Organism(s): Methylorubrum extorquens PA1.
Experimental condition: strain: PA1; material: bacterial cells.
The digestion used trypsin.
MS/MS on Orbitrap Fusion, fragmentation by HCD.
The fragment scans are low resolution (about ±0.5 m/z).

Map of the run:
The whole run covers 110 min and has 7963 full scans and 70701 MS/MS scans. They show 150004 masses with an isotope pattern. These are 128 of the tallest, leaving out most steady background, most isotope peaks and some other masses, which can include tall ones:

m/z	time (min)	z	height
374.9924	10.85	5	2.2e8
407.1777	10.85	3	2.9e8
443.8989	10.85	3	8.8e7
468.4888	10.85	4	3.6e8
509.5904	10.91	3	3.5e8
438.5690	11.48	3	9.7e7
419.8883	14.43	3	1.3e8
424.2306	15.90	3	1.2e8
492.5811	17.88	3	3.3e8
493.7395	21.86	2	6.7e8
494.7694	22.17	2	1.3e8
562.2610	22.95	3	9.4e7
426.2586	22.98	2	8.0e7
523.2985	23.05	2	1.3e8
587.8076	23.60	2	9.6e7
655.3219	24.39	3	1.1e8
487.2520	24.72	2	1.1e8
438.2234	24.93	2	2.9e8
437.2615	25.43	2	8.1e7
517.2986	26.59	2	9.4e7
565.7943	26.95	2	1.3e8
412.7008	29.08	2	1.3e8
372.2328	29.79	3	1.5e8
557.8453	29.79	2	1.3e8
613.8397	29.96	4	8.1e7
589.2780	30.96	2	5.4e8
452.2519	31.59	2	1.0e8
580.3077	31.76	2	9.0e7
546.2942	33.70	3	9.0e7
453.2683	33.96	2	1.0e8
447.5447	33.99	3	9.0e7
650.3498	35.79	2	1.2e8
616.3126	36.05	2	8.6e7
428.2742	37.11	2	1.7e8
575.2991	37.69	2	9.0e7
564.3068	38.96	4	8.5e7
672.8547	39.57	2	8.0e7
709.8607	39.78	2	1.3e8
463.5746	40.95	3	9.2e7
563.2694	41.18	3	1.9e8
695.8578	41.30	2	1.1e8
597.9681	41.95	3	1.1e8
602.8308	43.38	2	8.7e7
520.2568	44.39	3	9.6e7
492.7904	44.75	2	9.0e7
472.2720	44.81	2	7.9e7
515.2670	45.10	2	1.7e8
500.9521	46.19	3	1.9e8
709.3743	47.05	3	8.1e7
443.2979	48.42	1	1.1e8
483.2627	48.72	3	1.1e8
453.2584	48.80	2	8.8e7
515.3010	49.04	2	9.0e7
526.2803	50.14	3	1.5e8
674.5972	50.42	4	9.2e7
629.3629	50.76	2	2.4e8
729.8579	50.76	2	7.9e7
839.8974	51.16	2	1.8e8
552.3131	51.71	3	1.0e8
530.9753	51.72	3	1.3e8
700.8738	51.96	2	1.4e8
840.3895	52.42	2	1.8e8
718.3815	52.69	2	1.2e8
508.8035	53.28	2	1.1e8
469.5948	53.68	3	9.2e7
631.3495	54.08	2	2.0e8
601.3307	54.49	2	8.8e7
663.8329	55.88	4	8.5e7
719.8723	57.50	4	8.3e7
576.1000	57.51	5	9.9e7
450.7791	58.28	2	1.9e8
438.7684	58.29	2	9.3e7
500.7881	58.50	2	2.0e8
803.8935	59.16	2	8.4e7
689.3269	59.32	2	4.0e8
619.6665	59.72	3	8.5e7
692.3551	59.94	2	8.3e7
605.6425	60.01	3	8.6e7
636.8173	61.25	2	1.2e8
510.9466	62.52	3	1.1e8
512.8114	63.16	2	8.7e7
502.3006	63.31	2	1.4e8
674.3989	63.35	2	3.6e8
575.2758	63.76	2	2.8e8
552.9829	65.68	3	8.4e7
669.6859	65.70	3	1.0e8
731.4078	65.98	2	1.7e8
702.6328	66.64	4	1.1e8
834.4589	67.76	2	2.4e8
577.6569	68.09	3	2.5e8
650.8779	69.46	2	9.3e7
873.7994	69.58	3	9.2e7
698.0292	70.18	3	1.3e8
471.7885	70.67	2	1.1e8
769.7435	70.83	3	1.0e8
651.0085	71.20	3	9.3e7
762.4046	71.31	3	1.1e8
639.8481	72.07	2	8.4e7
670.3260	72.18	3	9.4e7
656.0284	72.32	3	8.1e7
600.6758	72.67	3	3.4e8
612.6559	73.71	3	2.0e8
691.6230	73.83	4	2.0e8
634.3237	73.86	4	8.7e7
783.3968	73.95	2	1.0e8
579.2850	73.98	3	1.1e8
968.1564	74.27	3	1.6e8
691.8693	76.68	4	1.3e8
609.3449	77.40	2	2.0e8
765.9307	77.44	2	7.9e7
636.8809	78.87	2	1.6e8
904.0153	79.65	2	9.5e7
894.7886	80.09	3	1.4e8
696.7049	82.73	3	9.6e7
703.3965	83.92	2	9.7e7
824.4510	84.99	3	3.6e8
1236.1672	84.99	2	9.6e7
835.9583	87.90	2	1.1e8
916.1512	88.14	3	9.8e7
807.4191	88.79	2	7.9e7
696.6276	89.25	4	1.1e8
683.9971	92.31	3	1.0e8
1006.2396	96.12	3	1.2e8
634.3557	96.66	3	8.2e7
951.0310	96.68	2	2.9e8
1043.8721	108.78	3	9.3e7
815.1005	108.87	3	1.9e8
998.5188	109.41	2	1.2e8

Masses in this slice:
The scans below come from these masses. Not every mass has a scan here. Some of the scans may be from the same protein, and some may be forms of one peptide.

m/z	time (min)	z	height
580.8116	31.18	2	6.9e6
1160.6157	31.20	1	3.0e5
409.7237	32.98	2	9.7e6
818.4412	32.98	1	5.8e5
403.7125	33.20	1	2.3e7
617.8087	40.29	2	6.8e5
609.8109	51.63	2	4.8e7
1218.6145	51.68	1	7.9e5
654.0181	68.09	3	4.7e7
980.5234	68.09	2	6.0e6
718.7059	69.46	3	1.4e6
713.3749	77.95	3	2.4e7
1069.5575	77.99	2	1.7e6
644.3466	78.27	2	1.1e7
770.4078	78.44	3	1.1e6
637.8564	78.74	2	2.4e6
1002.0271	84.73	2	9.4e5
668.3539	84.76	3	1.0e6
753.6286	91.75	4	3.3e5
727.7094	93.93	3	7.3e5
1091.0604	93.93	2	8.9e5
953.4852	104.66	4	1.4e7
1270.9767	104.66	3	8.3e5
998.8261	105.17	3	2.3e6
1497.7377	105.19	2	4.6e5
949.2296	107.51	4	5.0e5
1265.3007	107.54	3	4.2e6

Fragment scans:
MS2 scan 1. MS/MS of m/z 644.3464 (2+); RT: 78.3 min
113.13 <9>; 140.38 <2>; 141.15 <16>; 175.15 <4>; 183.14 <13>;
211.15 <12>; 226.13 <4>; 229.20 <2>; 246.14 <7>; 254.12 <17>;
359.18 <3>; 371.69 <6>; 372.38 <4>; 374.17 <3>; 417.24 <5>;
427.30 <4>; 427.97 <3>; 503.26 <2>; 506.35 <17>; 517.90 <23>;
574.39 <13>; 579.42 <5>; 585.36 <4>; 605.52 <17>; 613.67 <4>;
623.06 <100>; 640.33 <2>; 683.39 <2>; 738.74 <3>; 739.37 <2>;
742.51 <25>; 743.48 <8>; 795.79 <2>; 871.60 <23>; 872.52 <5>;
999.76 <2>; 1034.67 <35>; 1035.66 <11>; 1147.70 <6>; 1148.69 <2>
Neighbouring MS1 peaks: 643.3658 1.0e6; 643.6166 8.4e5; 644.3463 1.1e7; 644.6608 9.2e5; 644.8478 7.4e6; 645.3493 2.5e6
Ions assigned: 175.15 = y1 +R | 246.14 = y2 +A | 359.18 = y3 +L | 506.35 = y4 +F | 605.52 = y5 +V | 742.51 = y6 +H | 871.60 = y7 +E | 1034.67 = y8 +Y | 517.90 = y8++ | 1147.70 = y9 +L | 574.39 = y9++ | 141.15 = b1 +(+43.01)-P | 254.12 = b2 +L | 417.24 = b3 +Y | 683.39 = b5 +EH | 229.20 = y2-NH3 | 427.30 = y7-H2O++ | 113.13 = a1 | 226.13 = a2 | 743.48 = y6 13C | 872.52 = y7 13C | 1035.66 = y8 13C | 1148.69 = y9 13C
Ranked matches: {"(+43.01)-PLYEHVFLAR": "fair, 80%"}
Protein: Small ribosomal subunit protein bS6 (rpsF, A9W8G4, Methylorubrum extorquens), if the peptide is right

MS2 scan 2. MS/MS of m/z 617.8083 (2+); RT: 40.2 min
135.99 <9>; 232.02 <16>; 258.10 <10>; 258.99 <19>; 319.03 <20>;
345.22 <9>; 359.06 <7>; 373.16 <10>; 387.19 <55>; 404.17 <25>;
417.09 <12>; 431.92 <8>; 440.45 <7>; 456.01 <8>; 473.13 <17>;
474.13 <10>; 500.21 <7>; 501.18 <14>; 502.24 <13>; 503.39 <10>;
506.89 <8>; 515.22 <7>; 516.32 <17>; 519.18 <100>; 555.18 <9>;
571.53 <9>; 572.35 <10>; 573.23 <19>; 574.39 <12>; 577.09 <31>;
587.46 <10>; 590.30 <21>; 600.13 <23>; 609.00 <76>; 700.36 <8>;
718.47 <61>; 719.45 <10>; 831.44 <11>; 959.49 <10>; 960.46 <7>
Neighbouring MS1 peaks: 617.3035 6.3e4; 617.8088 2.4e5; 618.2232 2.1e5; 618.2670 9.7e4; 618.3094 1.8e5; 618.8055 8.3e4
Ions assigned: 387.19 = y3 +VLR | 502.24 = y4 +D | 718.47 = y6 +SE | 831.44 = y7 +I | 959.49 = y8 +Q | 404.17 = b3 +QM(+15.99)Q | 700.36 = y6-H2O | 258.10 = b2-H2O | 258.99 = b2-NH3 | 500.21 = b4-NH3 | 609.00 = precursor-H2O++ | 719.45 = y6 13C | 960.46 = y8 13C
Ranked matches: {"QM(+15.99)QISEDVLR": "firm, 99%"}
Protein: Small ribosomal subunit protein bS6 (rpsF, A9W8G4, Methylorubrum extorquens)

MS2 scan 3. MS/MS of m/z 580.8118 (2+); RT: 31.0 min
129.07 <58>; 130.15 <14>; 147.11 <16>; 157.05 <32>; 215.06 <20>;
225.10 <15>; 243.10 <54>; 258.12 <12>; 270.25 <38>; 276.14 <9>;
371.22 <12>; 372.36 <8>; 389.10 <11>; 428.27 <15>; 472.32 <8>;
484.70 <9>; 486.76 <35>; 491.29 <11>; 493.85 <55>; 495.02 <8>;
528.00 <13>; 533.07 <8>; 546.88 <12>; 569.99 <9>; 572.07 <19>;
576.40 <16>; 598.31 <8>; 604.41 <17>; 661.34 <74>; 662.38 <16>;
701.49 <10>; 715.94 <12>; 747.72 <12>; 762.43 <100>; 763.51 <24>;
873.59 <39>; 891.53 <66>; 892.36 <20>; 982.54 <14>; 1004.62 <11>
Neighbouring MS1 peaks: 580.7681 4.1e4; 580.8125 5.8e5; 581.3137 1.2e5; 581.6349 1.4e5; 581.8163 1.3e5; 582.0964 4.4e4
Ions assigned: 147.11 = y1 +K | 276.14 = y2 +E | 604.41 = y6 | 661.34 = y7 +G | 762.43 = y8 +T | 891.53 = y9 +E | 1004.62 = y10 +I | 157.05 = b2 +GV | 270.25 = b3 +I | 258.12 = y2-H2O | 129.07 = a2 | 371.22 = a4 or y3-H2O | 472.32 = a5 or y4-H2O | 572.07 = precursor-H2O++ | 662.38 = y7 13C | 763.51 = y8 13C | 892.36 = y9 13C
Ranked matches: {"GVIETGGGTIEK": "firm, 99%"}
Protein: Small ribosomal subunit protein bS6 (rpsF, A9W8G4, Methylorubrum extorquens)

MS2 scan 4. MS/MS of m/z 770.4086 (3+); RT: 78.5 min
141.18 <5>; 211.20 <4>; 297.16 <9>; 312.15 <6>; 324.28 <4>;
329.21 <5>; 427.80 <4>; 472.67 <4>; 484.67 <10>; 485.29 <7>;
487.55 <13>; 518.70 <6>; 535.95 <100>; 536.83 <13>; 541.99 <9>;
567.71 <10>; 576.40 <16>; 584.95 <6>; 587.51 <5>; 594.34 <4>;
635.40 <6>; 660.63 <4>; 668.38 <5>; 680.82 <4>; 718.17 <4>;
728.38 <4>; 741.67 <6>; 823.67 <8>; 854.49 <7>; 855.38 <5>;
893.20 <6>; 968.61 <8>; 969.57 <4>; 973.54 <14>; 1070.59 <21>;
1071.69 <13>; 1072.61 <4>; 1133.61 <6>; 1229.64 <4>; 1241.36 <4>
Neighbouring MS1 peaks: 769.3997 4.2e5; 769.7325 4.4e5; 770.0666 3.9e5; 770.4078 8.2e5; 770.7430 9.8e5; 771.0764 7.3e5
Ions assigned: 635.40 = y5 | 973.54 = y9 | 487.55 = y9++ | 1070.59 = y10 +P | 535.95 = y10++ | 728.38 = y14++ | 854.49 = b7 | 427.80 = b7++ | 968.61 = b8 +N | 484.67 = b8++ | 584.95 = b10++ +IS | 855.38 = b7 13C | 969.57 = b8 13C | 1071.69 = y10 13C
Ranked matches: {"(+43.01)-KAHFTLLNISAPPAAVAEMER": "speculative, 20%", "K(+43.01)AHFTLLNISAPPAAVAEMER": "speculative, 15%"}
The peaks do not settle the modification site.
Protein: Small ribosomal subunit protein bS6 (rpsF, A9W8G4, Methylorubrum extorquens), if the peptide is right

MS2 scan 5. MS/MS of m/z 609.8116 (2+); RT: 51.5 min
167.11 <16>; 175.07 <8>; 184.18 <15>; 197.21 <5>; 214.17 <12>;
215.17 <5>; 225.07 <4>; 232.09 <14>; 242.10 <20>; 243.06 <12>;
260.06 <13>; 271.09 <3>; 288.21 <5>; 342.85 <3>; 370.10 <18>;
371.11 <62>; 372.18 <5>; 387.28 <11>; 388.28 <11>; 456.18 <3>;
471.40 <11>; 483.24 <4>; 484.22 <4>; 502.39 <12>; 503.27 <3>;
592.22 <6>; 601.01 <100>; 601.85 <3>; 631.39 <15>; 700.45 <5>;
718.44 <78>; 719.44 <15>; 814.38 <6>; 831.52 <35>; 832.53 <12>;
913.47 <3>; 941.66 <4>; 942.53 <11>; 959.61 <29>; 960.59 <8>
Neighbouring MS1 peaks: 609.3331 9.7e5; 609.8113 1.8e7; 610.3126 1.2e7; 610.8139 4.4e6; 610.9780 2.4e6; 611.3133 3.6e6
Compared with scan 2, this peptide measures about 15.99 Da lighter. Recurring here: that scan's y3, y4, y6, y7 and y8.
Ions assigned: 175.07 = y1 +R | 288.21 = y2 +L | 387.28 = y3 +V | 502.39 = y4 +D | 631.39 = y5 +E | 718.44 = y6 +S | 831.52 = y7 +I | 959.61 = y8 +Q | 260.06 = b2 +QM | 941.66 = y8-H2O | 942.53 = y8-NH3 | 471.40 = y8-H2O++ | 242.10 = b2-H2O | 370.10 = b3-H2O | 371.11 = b3-NH3 | 483.24 = b4-H2O | 484.22 = b4-NH3 | 814.38 = b7-H2O | 913.47 = b8-H2O | 232.09 = a2 | 601.01 = precursor-H2O++ | 372.18 = b3-NH3 13C | 503.27 = y4 13C | 719.44 = y6 13C | 832.53 = y7 13C | 960.59 = y8 13C
Ranked matches: {"QMQISEDVLR": "firm, 99%"}
Protein: Small ribosomal subunit protein bS6 (rpsF, A9W8G4, Methylorubrum extorquens)

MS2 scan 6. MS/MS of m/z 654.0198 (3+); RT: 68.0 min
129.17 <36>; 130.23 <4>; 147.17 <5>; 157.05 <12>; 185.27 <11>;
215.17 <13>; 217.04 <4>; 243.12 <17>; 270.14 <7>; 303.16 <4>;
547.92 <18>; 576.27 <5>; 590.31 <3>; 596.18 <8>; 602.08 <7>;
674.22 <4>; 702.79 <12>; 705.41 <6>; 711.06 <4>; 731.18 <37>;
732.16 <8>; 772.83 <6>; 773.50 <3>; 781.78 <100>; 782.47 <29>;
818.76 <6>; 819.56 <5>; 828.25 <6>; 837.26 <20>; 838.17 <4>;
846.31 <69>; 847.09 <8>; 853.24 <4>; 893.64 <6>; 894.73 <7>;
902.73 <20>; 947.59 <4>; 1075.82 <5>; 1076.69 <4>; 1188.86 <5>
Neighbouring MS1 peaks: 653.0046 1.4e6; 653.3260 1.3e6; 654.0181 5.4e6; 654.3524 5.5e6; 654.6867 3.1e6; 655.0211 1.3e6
Compared with scan 3, the neutral mass is about 799.43 Da heavier. Recurring here: that scan's b2, b3 and y1. Moved by the same mass: that scan's y2 to 1075.82 (y9 here).
Ions assigned: 147.17 = y1 +K | 303.16 = y3 +GV | 576.27 = y5 +SW | 705.41 = y6 +E | 818.76 = y7 +I | 1075.82 = y9 +EK | 1188.86 = y10 +I | 674.22 = y12++ +GT | 702.79 = y13++ +G | 731.18 = y14++ +G | 781.78 = y15++ +T | 846.31 = y16++ +E | 902.73 = y17++ +I | 157.05 = b2 +GV | 270.14 = b3 +I | 837.26 = y16-H2O++ | 893.64 = y17-H2O++ | 129.17 = a2 or y1-H2O
Ranked matches: {"GVIETGGGTIEKIESWGVK": "firm, 99%"}
Protein: Small ribosomal subunit protein bS6 (rpsF, A9W8G4, Methylorubrum extorquens)

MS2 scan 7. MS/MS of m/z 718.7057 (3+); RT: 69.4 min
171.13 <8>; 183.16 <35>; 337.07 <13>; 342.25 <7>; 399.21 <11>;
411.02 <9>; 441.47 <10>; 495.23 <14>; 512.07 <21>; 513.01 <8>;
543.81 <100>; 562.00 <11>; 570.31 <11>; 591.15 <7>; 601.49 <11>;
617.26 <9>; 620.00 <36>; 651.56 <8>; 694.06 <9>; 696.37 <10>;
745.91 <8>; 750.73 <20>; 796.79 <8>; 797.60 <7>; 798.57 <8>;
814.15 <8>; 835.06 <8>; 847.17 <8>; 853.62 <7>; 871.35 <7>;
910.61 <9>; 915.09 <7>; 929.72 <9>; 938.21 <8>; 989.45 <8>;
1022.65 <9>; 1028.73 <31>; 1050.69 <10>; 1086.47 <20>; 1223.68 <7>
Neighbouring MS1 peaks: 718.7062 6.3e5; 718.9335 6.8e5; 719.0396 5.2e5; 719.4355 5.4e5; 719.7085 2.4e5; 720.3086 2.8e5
Ions assigned: 651.56 = y5 | 989.45 = y9 | 495.23 = y9++ | 1086.47 = y10 +P | 543.81 = y10++ | 570.31 = b5 | 342.25 = b6++ +L | 399.21 = b7++ +N | 910.61 = b8 +I | 1050.69 = b10-H2O | 694.06 = b14-H2O++
Ranked matches: {"AHFTLLNISAPPAAVAEM(+15.99)ER": "good, 90%"}
Protein: Small ribosomal subunit protein bS6 (rpsF, A9W8G4, Methylorubrum extorquens)

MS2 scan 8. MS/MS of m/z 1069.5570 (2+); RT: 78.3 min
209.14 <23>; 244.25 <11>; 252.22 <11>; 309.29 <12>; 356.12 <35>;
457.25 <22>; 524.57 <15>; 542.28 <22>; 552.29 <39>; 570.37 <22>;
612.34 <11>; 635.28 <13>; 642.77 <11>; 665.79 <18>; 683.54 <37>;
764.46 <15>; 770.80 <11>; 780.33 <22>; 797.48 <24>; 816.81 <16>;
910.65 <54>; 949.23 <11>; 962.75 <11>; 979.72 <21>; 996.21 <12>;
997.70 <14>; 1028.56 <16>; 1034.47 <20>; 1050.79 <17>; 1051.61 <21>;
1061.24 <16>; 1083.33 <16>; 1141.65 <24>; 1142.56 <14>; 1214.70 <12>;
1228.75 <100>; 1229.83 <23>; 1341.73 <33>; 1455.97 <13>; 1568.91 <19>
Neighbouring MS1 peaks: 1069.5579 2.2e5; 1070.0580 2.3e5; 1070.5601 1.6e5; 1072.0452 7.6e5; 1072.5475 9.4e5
Relative to scan 7, this peptide measures about 16.00 Da lighter. The peaks in common include that scan's b5 and b8. Moved by the same mass: that scan's y5 to 635.28.
Ions assigned: 635.28 = y5 | 1141.65 = y11 | 1228.75 = y12 +S | 1341.73 = y13 +I | 1455.97 = y14 +N | 1568.91 = y15 +L | 209.14 = b2 +AH | 356.12 = b3 +F | 457.25 = b4 +T | 570.37 = b5 +L | 683.54 = b6 +L | 797.48 = b7 +N | 910.65 = b8 +I | 997.70 = b9 +S | 552.29 = b5-H2O | 780.33 = b7-NH3 | 979.72 = b9-H2O | 1051.61 = b10-NH3 | 542.28 = a5 | 1142.56 = y11 13C | 1229.83 = y12 13C
Ranked matches: {"AHFTLLNISAPPAAVAEMER": "firm, 99%"}
Protein: Small ribosomal subunit protein bS6 (rpsF, A9W8G4, Methylorubrum extorquens)

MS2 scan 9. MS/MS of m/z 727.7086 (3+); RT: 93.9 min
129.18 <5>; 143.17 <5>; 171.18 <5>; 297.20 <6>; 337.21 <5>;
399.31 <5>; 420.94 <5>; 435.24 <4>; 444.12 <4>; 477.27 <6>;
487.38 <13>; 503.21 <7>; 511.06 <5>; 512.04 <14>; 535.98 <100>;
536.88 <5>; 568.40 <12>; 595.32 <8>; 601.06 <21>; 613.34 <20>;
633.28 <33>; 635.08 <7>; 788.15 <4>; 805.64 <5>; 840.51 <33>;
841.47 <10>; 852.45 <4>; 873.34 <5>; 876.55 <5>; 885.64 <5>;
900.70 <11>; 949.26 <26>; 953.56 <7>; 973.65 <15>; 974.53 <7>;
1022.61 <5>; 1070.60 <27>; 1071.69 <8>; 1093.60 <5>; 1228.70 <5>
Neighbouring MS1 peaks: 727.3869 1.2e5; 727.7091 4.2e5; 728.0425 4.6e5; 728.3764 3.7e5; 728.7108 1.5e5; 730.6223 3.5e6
Relative to scan 8, the neutral mass is about 43.00 Da heavier. Shared peaks include scan 8's y12. Shifted by that mass: that scan's b3 to 399.31, b5 to 613.34, b7 to 840.51, b8 to 953.56.
Ions assigned: 435.24 = y3 +MER | 876.55 = y8 | 973.65 = y9 +P | 487.38 = y9++ | 1070.60 = y10 +P | 535.98 = y10++ | 1228.70 = y12 +SA | 399.31 = b3 +(+43.01)-AHF | 613.34 = b5 +TL | 840.51 = b7 +LN | 420.94 = b7++ | 953.56 = b8 +I | 477.27 = b8++ | 595.32 = b5-H2O | 1022.61 = b9-H2O | 512.04 = b9-H2O++ | 1093.60 = b10-H2O | 974.53 = y9 13C | 1071.69 = y10 13C
Ranked matches: {"(+43.01)-AHFTLLNISAPPAAVAEMER": "good, 85%"}
Protein: Small ribosomal subunit protein bS6 (rpsF, A9W8G4, Methylorubrum extorquens)

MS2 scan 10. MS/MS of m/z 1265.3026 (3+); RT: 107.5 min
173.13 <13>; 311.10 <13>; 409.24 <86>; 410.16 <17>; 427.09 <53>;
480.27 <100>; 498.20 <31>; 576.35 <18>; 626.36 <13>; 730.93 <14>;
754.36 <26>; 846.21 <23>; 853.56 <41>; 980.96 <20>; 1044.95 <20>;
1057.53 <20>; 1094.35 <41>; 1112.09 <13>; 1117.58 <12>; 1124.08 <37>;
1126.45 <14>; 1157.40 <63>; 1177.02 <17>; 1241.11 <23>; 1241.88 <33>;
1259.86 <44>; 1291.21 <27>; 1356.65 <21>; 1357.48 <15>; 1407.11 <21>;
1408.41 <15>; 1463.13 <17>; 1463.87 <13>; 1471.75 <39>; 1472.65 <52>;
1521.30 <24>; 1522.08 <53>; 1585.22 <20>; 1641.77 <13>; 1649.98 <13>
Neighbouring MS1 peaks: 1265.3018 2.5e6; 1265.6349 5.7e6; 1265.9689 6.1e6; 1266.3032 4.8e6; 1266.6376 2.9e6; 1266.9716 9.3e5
Against scan 6, this peptide measures about 1833.85 Da heavier. The peaks in common include that scan's y5, y14++ and y16++.
Ions assigned: 576.35 = y5 | 730.93 = y14++ | 846.21 = y16++ +ET | 980.96 = y19++ +GVI | 1044.95 = y20++ +K | 1126.45 = y21++ +Y | 1177.02 = y22++ +T | 1241.11 = y23++ +E | 1356.65 = y25++ +MV | 1407.11 = y26++ +T | 1471.75 = y27++ +E | 1585.22 = y29++ +QV | 1157.40 = y32+++ +TAQ | 427.09 = b4 | 498.20 = b5 +A | 626.36 = b6 +Q | 754.36 = b7 +Q | 853.56 = b8 +V | 409.24 = b4-H2O | 480.27 = b5-H2O
Ranked matches: {"(-17.03)-QDVTAQQVETMVETYKGVIETGGGTIEKIESWGVK": "good, 90%"}
Protein: Small ribosomal subunit protein bS6 (rpsF, A9W8G4, Methylorubrum extorquens)

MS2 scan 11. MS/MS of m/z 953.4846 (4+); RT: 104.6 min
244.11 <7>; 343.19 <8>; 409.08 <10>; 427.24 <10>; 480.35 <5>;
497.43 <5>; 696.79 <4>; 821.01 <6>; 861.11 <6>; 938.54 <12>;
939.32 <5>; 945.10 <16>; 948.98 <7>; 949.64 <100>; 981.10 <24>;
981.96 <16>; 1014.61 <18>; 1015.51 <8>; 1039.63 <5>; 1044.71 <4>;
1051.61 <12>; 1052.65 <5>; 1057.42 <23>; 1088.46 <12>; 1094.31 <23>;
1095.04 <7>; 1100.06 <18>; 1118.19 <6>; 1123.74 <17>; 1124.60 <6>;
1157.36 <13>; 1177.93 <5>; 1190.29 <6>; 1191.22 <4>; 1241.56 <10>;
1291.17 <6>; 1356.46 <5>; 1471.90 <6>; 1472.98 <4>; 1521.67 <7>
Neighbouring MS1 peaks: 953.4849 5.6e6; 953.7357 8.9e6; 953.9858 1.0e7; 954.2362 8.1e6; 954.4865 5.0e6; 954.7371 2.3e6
Compared with scan 10, the neutral mass is about 17.02 Da heavier. Shared peaks include that scan's y20++, y23++, y25++ and y32+++.
Ions assigned: 1044.71 = y20++ | 696.79 = y20+++ | 1241.56 = y23++ +ETY | 1291.17 = y24++ +V | 861.11 = y24+++ | 1356.46 = y25++ +M | 938.54 = y26+++ +T | 1014.61 = y28+++ +VE | 1100.06 = y30+++ +QQ | 1157.36 = y32+++ +TA | 1190.29 = y33+++ +V | 244.11 = b2 +QD | 343.19 = b3 +V | 427.24 = b4-NH3 | 497.43 = b5-H2O | 948.98 = precursor-H2O++++
Ranked matches: {"QDVTAQQVETMVETYKGVIETGGGTIEKIESWGVK": "good, 90%"}
Protein: Small ribosomal subunit protein bS6 (rpsF, A9W8G4, Methylorubrum extorquens)

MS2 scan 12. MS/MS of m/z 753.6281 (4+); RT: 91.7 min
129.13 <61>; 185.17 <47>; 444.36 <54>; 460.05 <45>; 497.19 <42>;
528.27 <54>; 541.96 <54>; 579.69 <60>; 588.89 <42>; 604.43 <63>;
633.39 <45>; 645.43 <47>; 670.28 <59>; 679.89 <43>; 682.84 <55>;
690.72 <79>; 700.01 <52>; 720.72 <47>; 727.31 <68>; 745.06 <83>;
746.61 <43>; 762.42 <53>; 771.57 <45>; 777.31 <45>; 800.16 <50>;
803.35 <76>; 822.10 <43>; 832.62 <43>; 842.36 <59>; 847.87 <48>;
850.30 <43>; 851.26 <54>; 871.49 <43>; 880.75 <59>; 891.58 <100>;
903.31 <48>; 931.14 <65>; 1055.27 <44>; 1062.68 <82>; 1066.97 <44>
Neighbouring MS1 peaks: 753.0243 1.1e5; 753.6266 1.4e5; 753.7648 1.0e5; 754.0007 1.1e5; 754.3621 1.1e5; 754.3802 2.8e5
Compared with scan 3, this peptide measures about 1850.87 Da heavier. The peaks in common include scan 3's y6, y8 and y9.
Ions assigned: 604.43 = y6 | 762.42 = y8 +TG | 891.58 = y9 +E | 777.31 = y15++ | 444.36 = b4 | 771.57 = b7 +AQQ | 129.13 = y1-H2O
Ranked matches: {"QDVTAQQVETMVETYKGVIETGGGTIEK": "good, 90%"}
Protein: Small ribosomal subunit protein bS6 (rpsF, A9W8G4, Methylorubrum extorquens)

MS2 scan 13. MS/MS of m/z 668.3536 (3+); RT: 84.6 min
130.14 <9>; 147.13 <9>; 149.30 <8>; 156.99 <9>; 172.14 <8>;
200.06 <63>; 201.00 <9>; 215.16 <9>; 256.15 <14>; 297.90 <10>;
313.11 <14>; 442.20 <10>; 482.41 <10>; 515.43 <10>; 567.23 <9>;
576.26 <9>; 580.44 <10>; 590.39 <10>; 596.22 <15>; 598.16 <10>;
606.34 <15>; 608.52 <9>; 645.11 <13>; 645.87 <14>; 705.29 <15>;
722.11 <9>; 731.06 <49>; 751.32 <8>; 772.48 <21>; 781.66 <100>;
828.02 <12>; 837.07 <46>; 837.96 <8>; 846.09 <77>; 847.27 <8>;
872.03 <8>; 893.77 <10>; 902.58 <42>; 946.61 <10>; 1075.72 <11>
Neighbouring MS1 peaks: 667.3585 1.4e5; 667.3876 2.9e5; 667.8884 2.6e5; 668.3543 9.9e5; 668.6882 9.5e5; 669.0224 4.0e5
Relative to scan 6, this peptide measures about 43.00 Da heavier. Recurring here: scan 6's y1, y5, y6, y14++, y15++, y16++ and y17++. Shifted by that mass: scan 6's b2 to 200.06, b3 to 313.11.
Ions assigned: 147.13 = y1 +K | 576.26 = y5 | 705.29 = y6 +E | 946.61 = y8 +KI | 731.06 = y14++ | 781.66 = y15++ +T | 846.09 = y16++ +E | 902.58 = y17++ +I | 200.06 = b2 +(+43.01)-GV | 313.11 = b3 +I | 442.20 = b4 +E | 130.14 = y1-NH3 | 772.48 = y15-H2O++ | 837.07 = y16-H2O++ | 172.14 = a2
Ranked matches: {"(+43.01)-GVIETGGGTIEKIESWGVK": "good, 85%"}
Protein: Small ribosomal subunit protein bS6 (rpsF, A9W8G4, Methylorubrum extorquens)

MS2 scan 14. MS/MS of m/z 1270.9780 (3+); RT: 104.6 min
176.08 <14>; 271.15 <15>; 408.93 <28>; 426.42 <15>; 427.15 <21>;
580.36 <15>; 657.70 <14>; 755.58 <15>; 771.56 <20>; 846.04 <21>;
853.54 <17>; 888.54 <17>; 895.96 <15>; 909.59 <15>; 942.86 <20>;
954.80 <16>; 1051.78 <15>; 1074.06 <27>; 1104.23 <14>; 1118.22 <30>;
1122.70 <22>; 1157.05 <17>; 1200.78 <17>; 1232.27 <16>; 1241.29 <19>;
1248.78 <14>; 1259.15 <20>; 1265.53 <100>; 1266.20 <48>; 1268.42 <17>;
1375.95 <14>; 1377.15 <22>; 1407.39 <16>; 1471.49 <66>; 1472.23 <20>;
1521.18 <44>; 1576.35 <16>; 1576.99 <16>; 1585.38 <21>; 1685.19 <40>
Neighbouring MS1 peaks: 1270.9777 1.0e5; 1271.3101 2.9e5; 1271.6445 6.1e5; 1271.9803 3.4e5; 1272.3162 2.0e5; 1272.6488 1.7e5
Against scan 10, this peptide measures about 17.03 Da heavier. Recurring here: that scan's y16++, y23++, y27++ and y32+++. Moved by the same mass: scan 10's b7 to 771.56.
Ions assigned: 846.04 = y16++ | 1241.29 = y23++ | 1471.49 = y27++ | 1521.18 = y28++ +V | 1157.05 = y32+++ | 771.56 = b7 | 954.80 = b17++ | 1232.27 = y23-H2O++ | 427.15 = b4-NH3 | 853.54 = b8-NH3 or b15-H2O++
Ranked matches: {"QDVTAQQVETMVETYKGVIETGGGTIEKIESWGVK": "tentative, 60%"}
Protein: Small ribosomal subunit protein bS6 (rpsF, A9W8G4, Methylorubrum extorquens), if the peptide is right

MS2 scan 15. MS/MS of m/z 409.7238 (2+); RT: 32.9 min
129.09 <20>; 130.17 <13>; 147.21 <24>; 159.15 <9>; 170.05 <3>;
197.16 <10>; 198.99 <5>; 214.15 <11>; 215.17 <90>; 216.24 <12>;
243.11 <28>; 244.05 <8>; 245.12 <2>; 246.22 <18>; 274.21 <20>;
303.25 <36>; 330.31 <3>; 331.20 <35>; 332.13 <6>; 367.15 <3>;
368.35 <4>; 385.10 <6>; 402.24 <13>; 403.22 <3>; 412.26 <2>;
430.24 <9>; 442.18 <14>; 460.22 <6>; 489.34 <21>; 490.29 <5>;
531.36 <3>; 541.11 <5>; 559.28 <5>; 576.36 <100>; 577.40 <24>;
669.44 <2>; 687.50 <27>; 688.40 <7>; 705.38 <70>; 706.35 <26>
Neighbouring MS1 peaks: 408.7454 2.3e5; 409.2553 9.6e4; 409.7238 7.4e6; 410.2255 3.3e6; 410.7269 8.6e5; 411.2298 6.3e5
Relative to scan 6, the neutral mass is about 1141.60 Da lighter. Shared peaks include scan 6's y1, y3, y5 and y6.
Ions assigned: 147.21 = y1 +K | 246.22 = y2 +V | 303.25 = y3 +G | 489.34 = y4 +W | 576.36 = y5 +S | 705.38 = y6 +E | 243.11 = b2 +IE | 330.31 = b3 +S | 129.09 = y1-H2O | 559.28 = y5-NH3 | 215.17 = a2 | 159.15 = imm(W) | 490.29 = y4 13C | 577.40 = y5 13C | 706.35 = y6 13C
Ranked matches: {"IESWGVK": "firm, 99%"}
Protein: Small ribosomal subunit protein bS6 (rpsF, A9W8G4, Methylorubrum extorquens)

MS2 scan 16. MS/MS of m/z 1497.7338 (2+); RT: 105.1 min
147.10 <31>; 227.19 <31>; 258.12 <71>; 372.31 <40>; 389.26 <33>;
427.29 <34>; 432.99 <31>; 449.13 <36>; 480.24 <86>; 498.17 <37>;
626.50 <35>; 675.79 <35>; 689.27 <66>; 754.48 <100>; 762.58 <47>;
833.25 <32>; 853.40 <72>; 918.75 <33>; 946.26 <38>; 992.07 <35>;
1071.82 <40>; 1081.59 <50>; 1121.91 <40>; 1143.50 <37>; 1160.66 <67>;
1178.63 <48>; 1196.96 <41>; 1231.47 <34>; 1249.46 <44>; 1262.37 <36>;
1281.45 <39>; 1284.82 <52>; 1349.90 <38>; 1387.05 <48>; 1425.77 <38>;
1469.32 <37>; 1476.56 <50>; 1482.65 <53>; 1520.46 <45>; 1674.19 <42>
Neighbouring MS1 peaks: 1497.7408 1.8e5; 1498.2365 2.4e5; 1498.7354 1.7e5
Compared with scan 12, the neutral mass is about 17.03 Da lighter. Recurring here: scan 12's y8. Shifted by that mass: that scan's b4 to 427.29, b7 to 754.48.
Ions assigned: 147.10 = y1 +K | 389.26 = y3 +IE | 762.58 = y8 | 1160.66 = y12 | 1071.82 = y20++ | 1249.46 = y23++ +QQV | 1284.82 = y24++ +A | 227.19 = b2 +(-17.03)-QD | 427.29 = b4 +VT | 498.17 = b5 +A | 626.50 = b6 +Q | 754.48 = b7 +Q | 853.40 = b8 +V | 480.24 = b5-H2O | 1425.77 = b13-NH3
Ranked matches: {"(-17.03)-QDVTAQQVETMVETYKGVIETGGGTIEK": "good, 90%"}
Protein: Small ribosomal subunit protein bS6 (rpsF, A9W8G4, Methylorubrum extorquens)

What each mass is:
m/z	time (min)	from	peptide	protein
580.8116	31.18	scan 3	GVIETGGGTIEK	rpsF
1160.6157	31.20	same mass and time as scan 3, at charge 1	GVIETGGGTIEK	rpsF
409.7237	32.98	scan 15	IESWGVK	rpsF
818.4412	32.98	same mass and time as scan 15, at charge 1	IESWGVK	rpsF
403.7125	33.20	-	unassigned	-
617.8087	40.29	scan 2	QM(+15.99)QISEDVLR	rpsF
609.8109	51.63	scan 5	QMQISEDVLR	rpsF
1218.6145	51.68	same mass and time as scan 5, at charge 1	QMQISEDVLR	rpsF
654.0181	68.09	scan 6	GVIETGGGTIEKIESWGVK	rpsF
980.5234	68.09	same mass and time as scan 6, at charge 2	GVIETGGGTIEKIESWGVK	rpsF
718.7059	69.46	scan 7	AHFTLLNISAPPAAVAEM(+15.99)ER	rpsF
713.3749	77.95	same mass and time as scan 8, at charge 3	AHFTLLNISAPPAAVAEMER	rpsF
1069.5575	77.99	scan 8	AHFTLLNISAPPAAVAEMER	rpsF
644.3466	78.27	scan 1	(+43.01)-PLYEHVFLAR (uncertain)	rpsF, if the peptide is right
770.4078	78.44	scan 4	(+43.01)-KAHFTLLNISAPPAAVAEMER (only a guess)	rpsF, if the peptide is right
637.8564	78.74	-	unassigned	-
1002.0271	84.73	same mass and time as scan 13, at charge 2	(+43.01)-GVIETGGGTIEKIESWGVK	rpsF
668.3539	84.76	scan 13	(+43.01)-GVIETGGGTIEKIESWGVK	rpsF
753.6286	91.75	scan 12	QDVTAQQVETMVETYKGVIETGGGTIEK	rpsF
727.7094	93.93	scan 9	(+43.01)-AHFTLLNISAPPAAVAEMER	rpsF
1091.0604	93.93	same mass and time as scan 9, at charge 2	(+43.01)-AHFTLLNISAPPAAVAEMER	rpsF
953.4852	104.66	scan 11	QDVTAQQVETMVETYKGVIETGGGTIEKIESWGVK	rpsF
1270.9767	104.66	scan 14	QDVTAQQVETMVETYKGVIETGGGTIEKIESWGVK (uncertain)	rpsF, if the peptide is right
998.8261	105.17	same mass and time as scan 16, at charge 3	(-17.03)-QDVTAQQVETMVETYKGVIETGGGTIEK	rpsF
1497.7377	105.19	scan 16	(-17.03)-QDVTAQQVETMVETYKGVIETGGGTIEK	rpsF
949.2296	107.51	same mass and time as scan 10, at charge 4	(-17.03)-QDVTAQQVETMVETYKGVIETGGGTIEKIESWGVK	rpsF
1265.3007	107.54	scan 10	(-17.03)-QDVTAQQVETMVETYKGVIETGGGTIEKIESWGVK	rpsF

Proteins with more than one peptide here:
- Scans 2, 3, 5, 6, 7, 8, 9, 10, 11, 12, 13, 15 and 16: 7 peptides of Small ribosomal subunit protein bS6 (rpsF, A9W8G4, Methylorubrum extorquens). These scans cover residues 12-46 and 58-87 of its 151 residues. Scans 1, 4 and 14 may belong here too.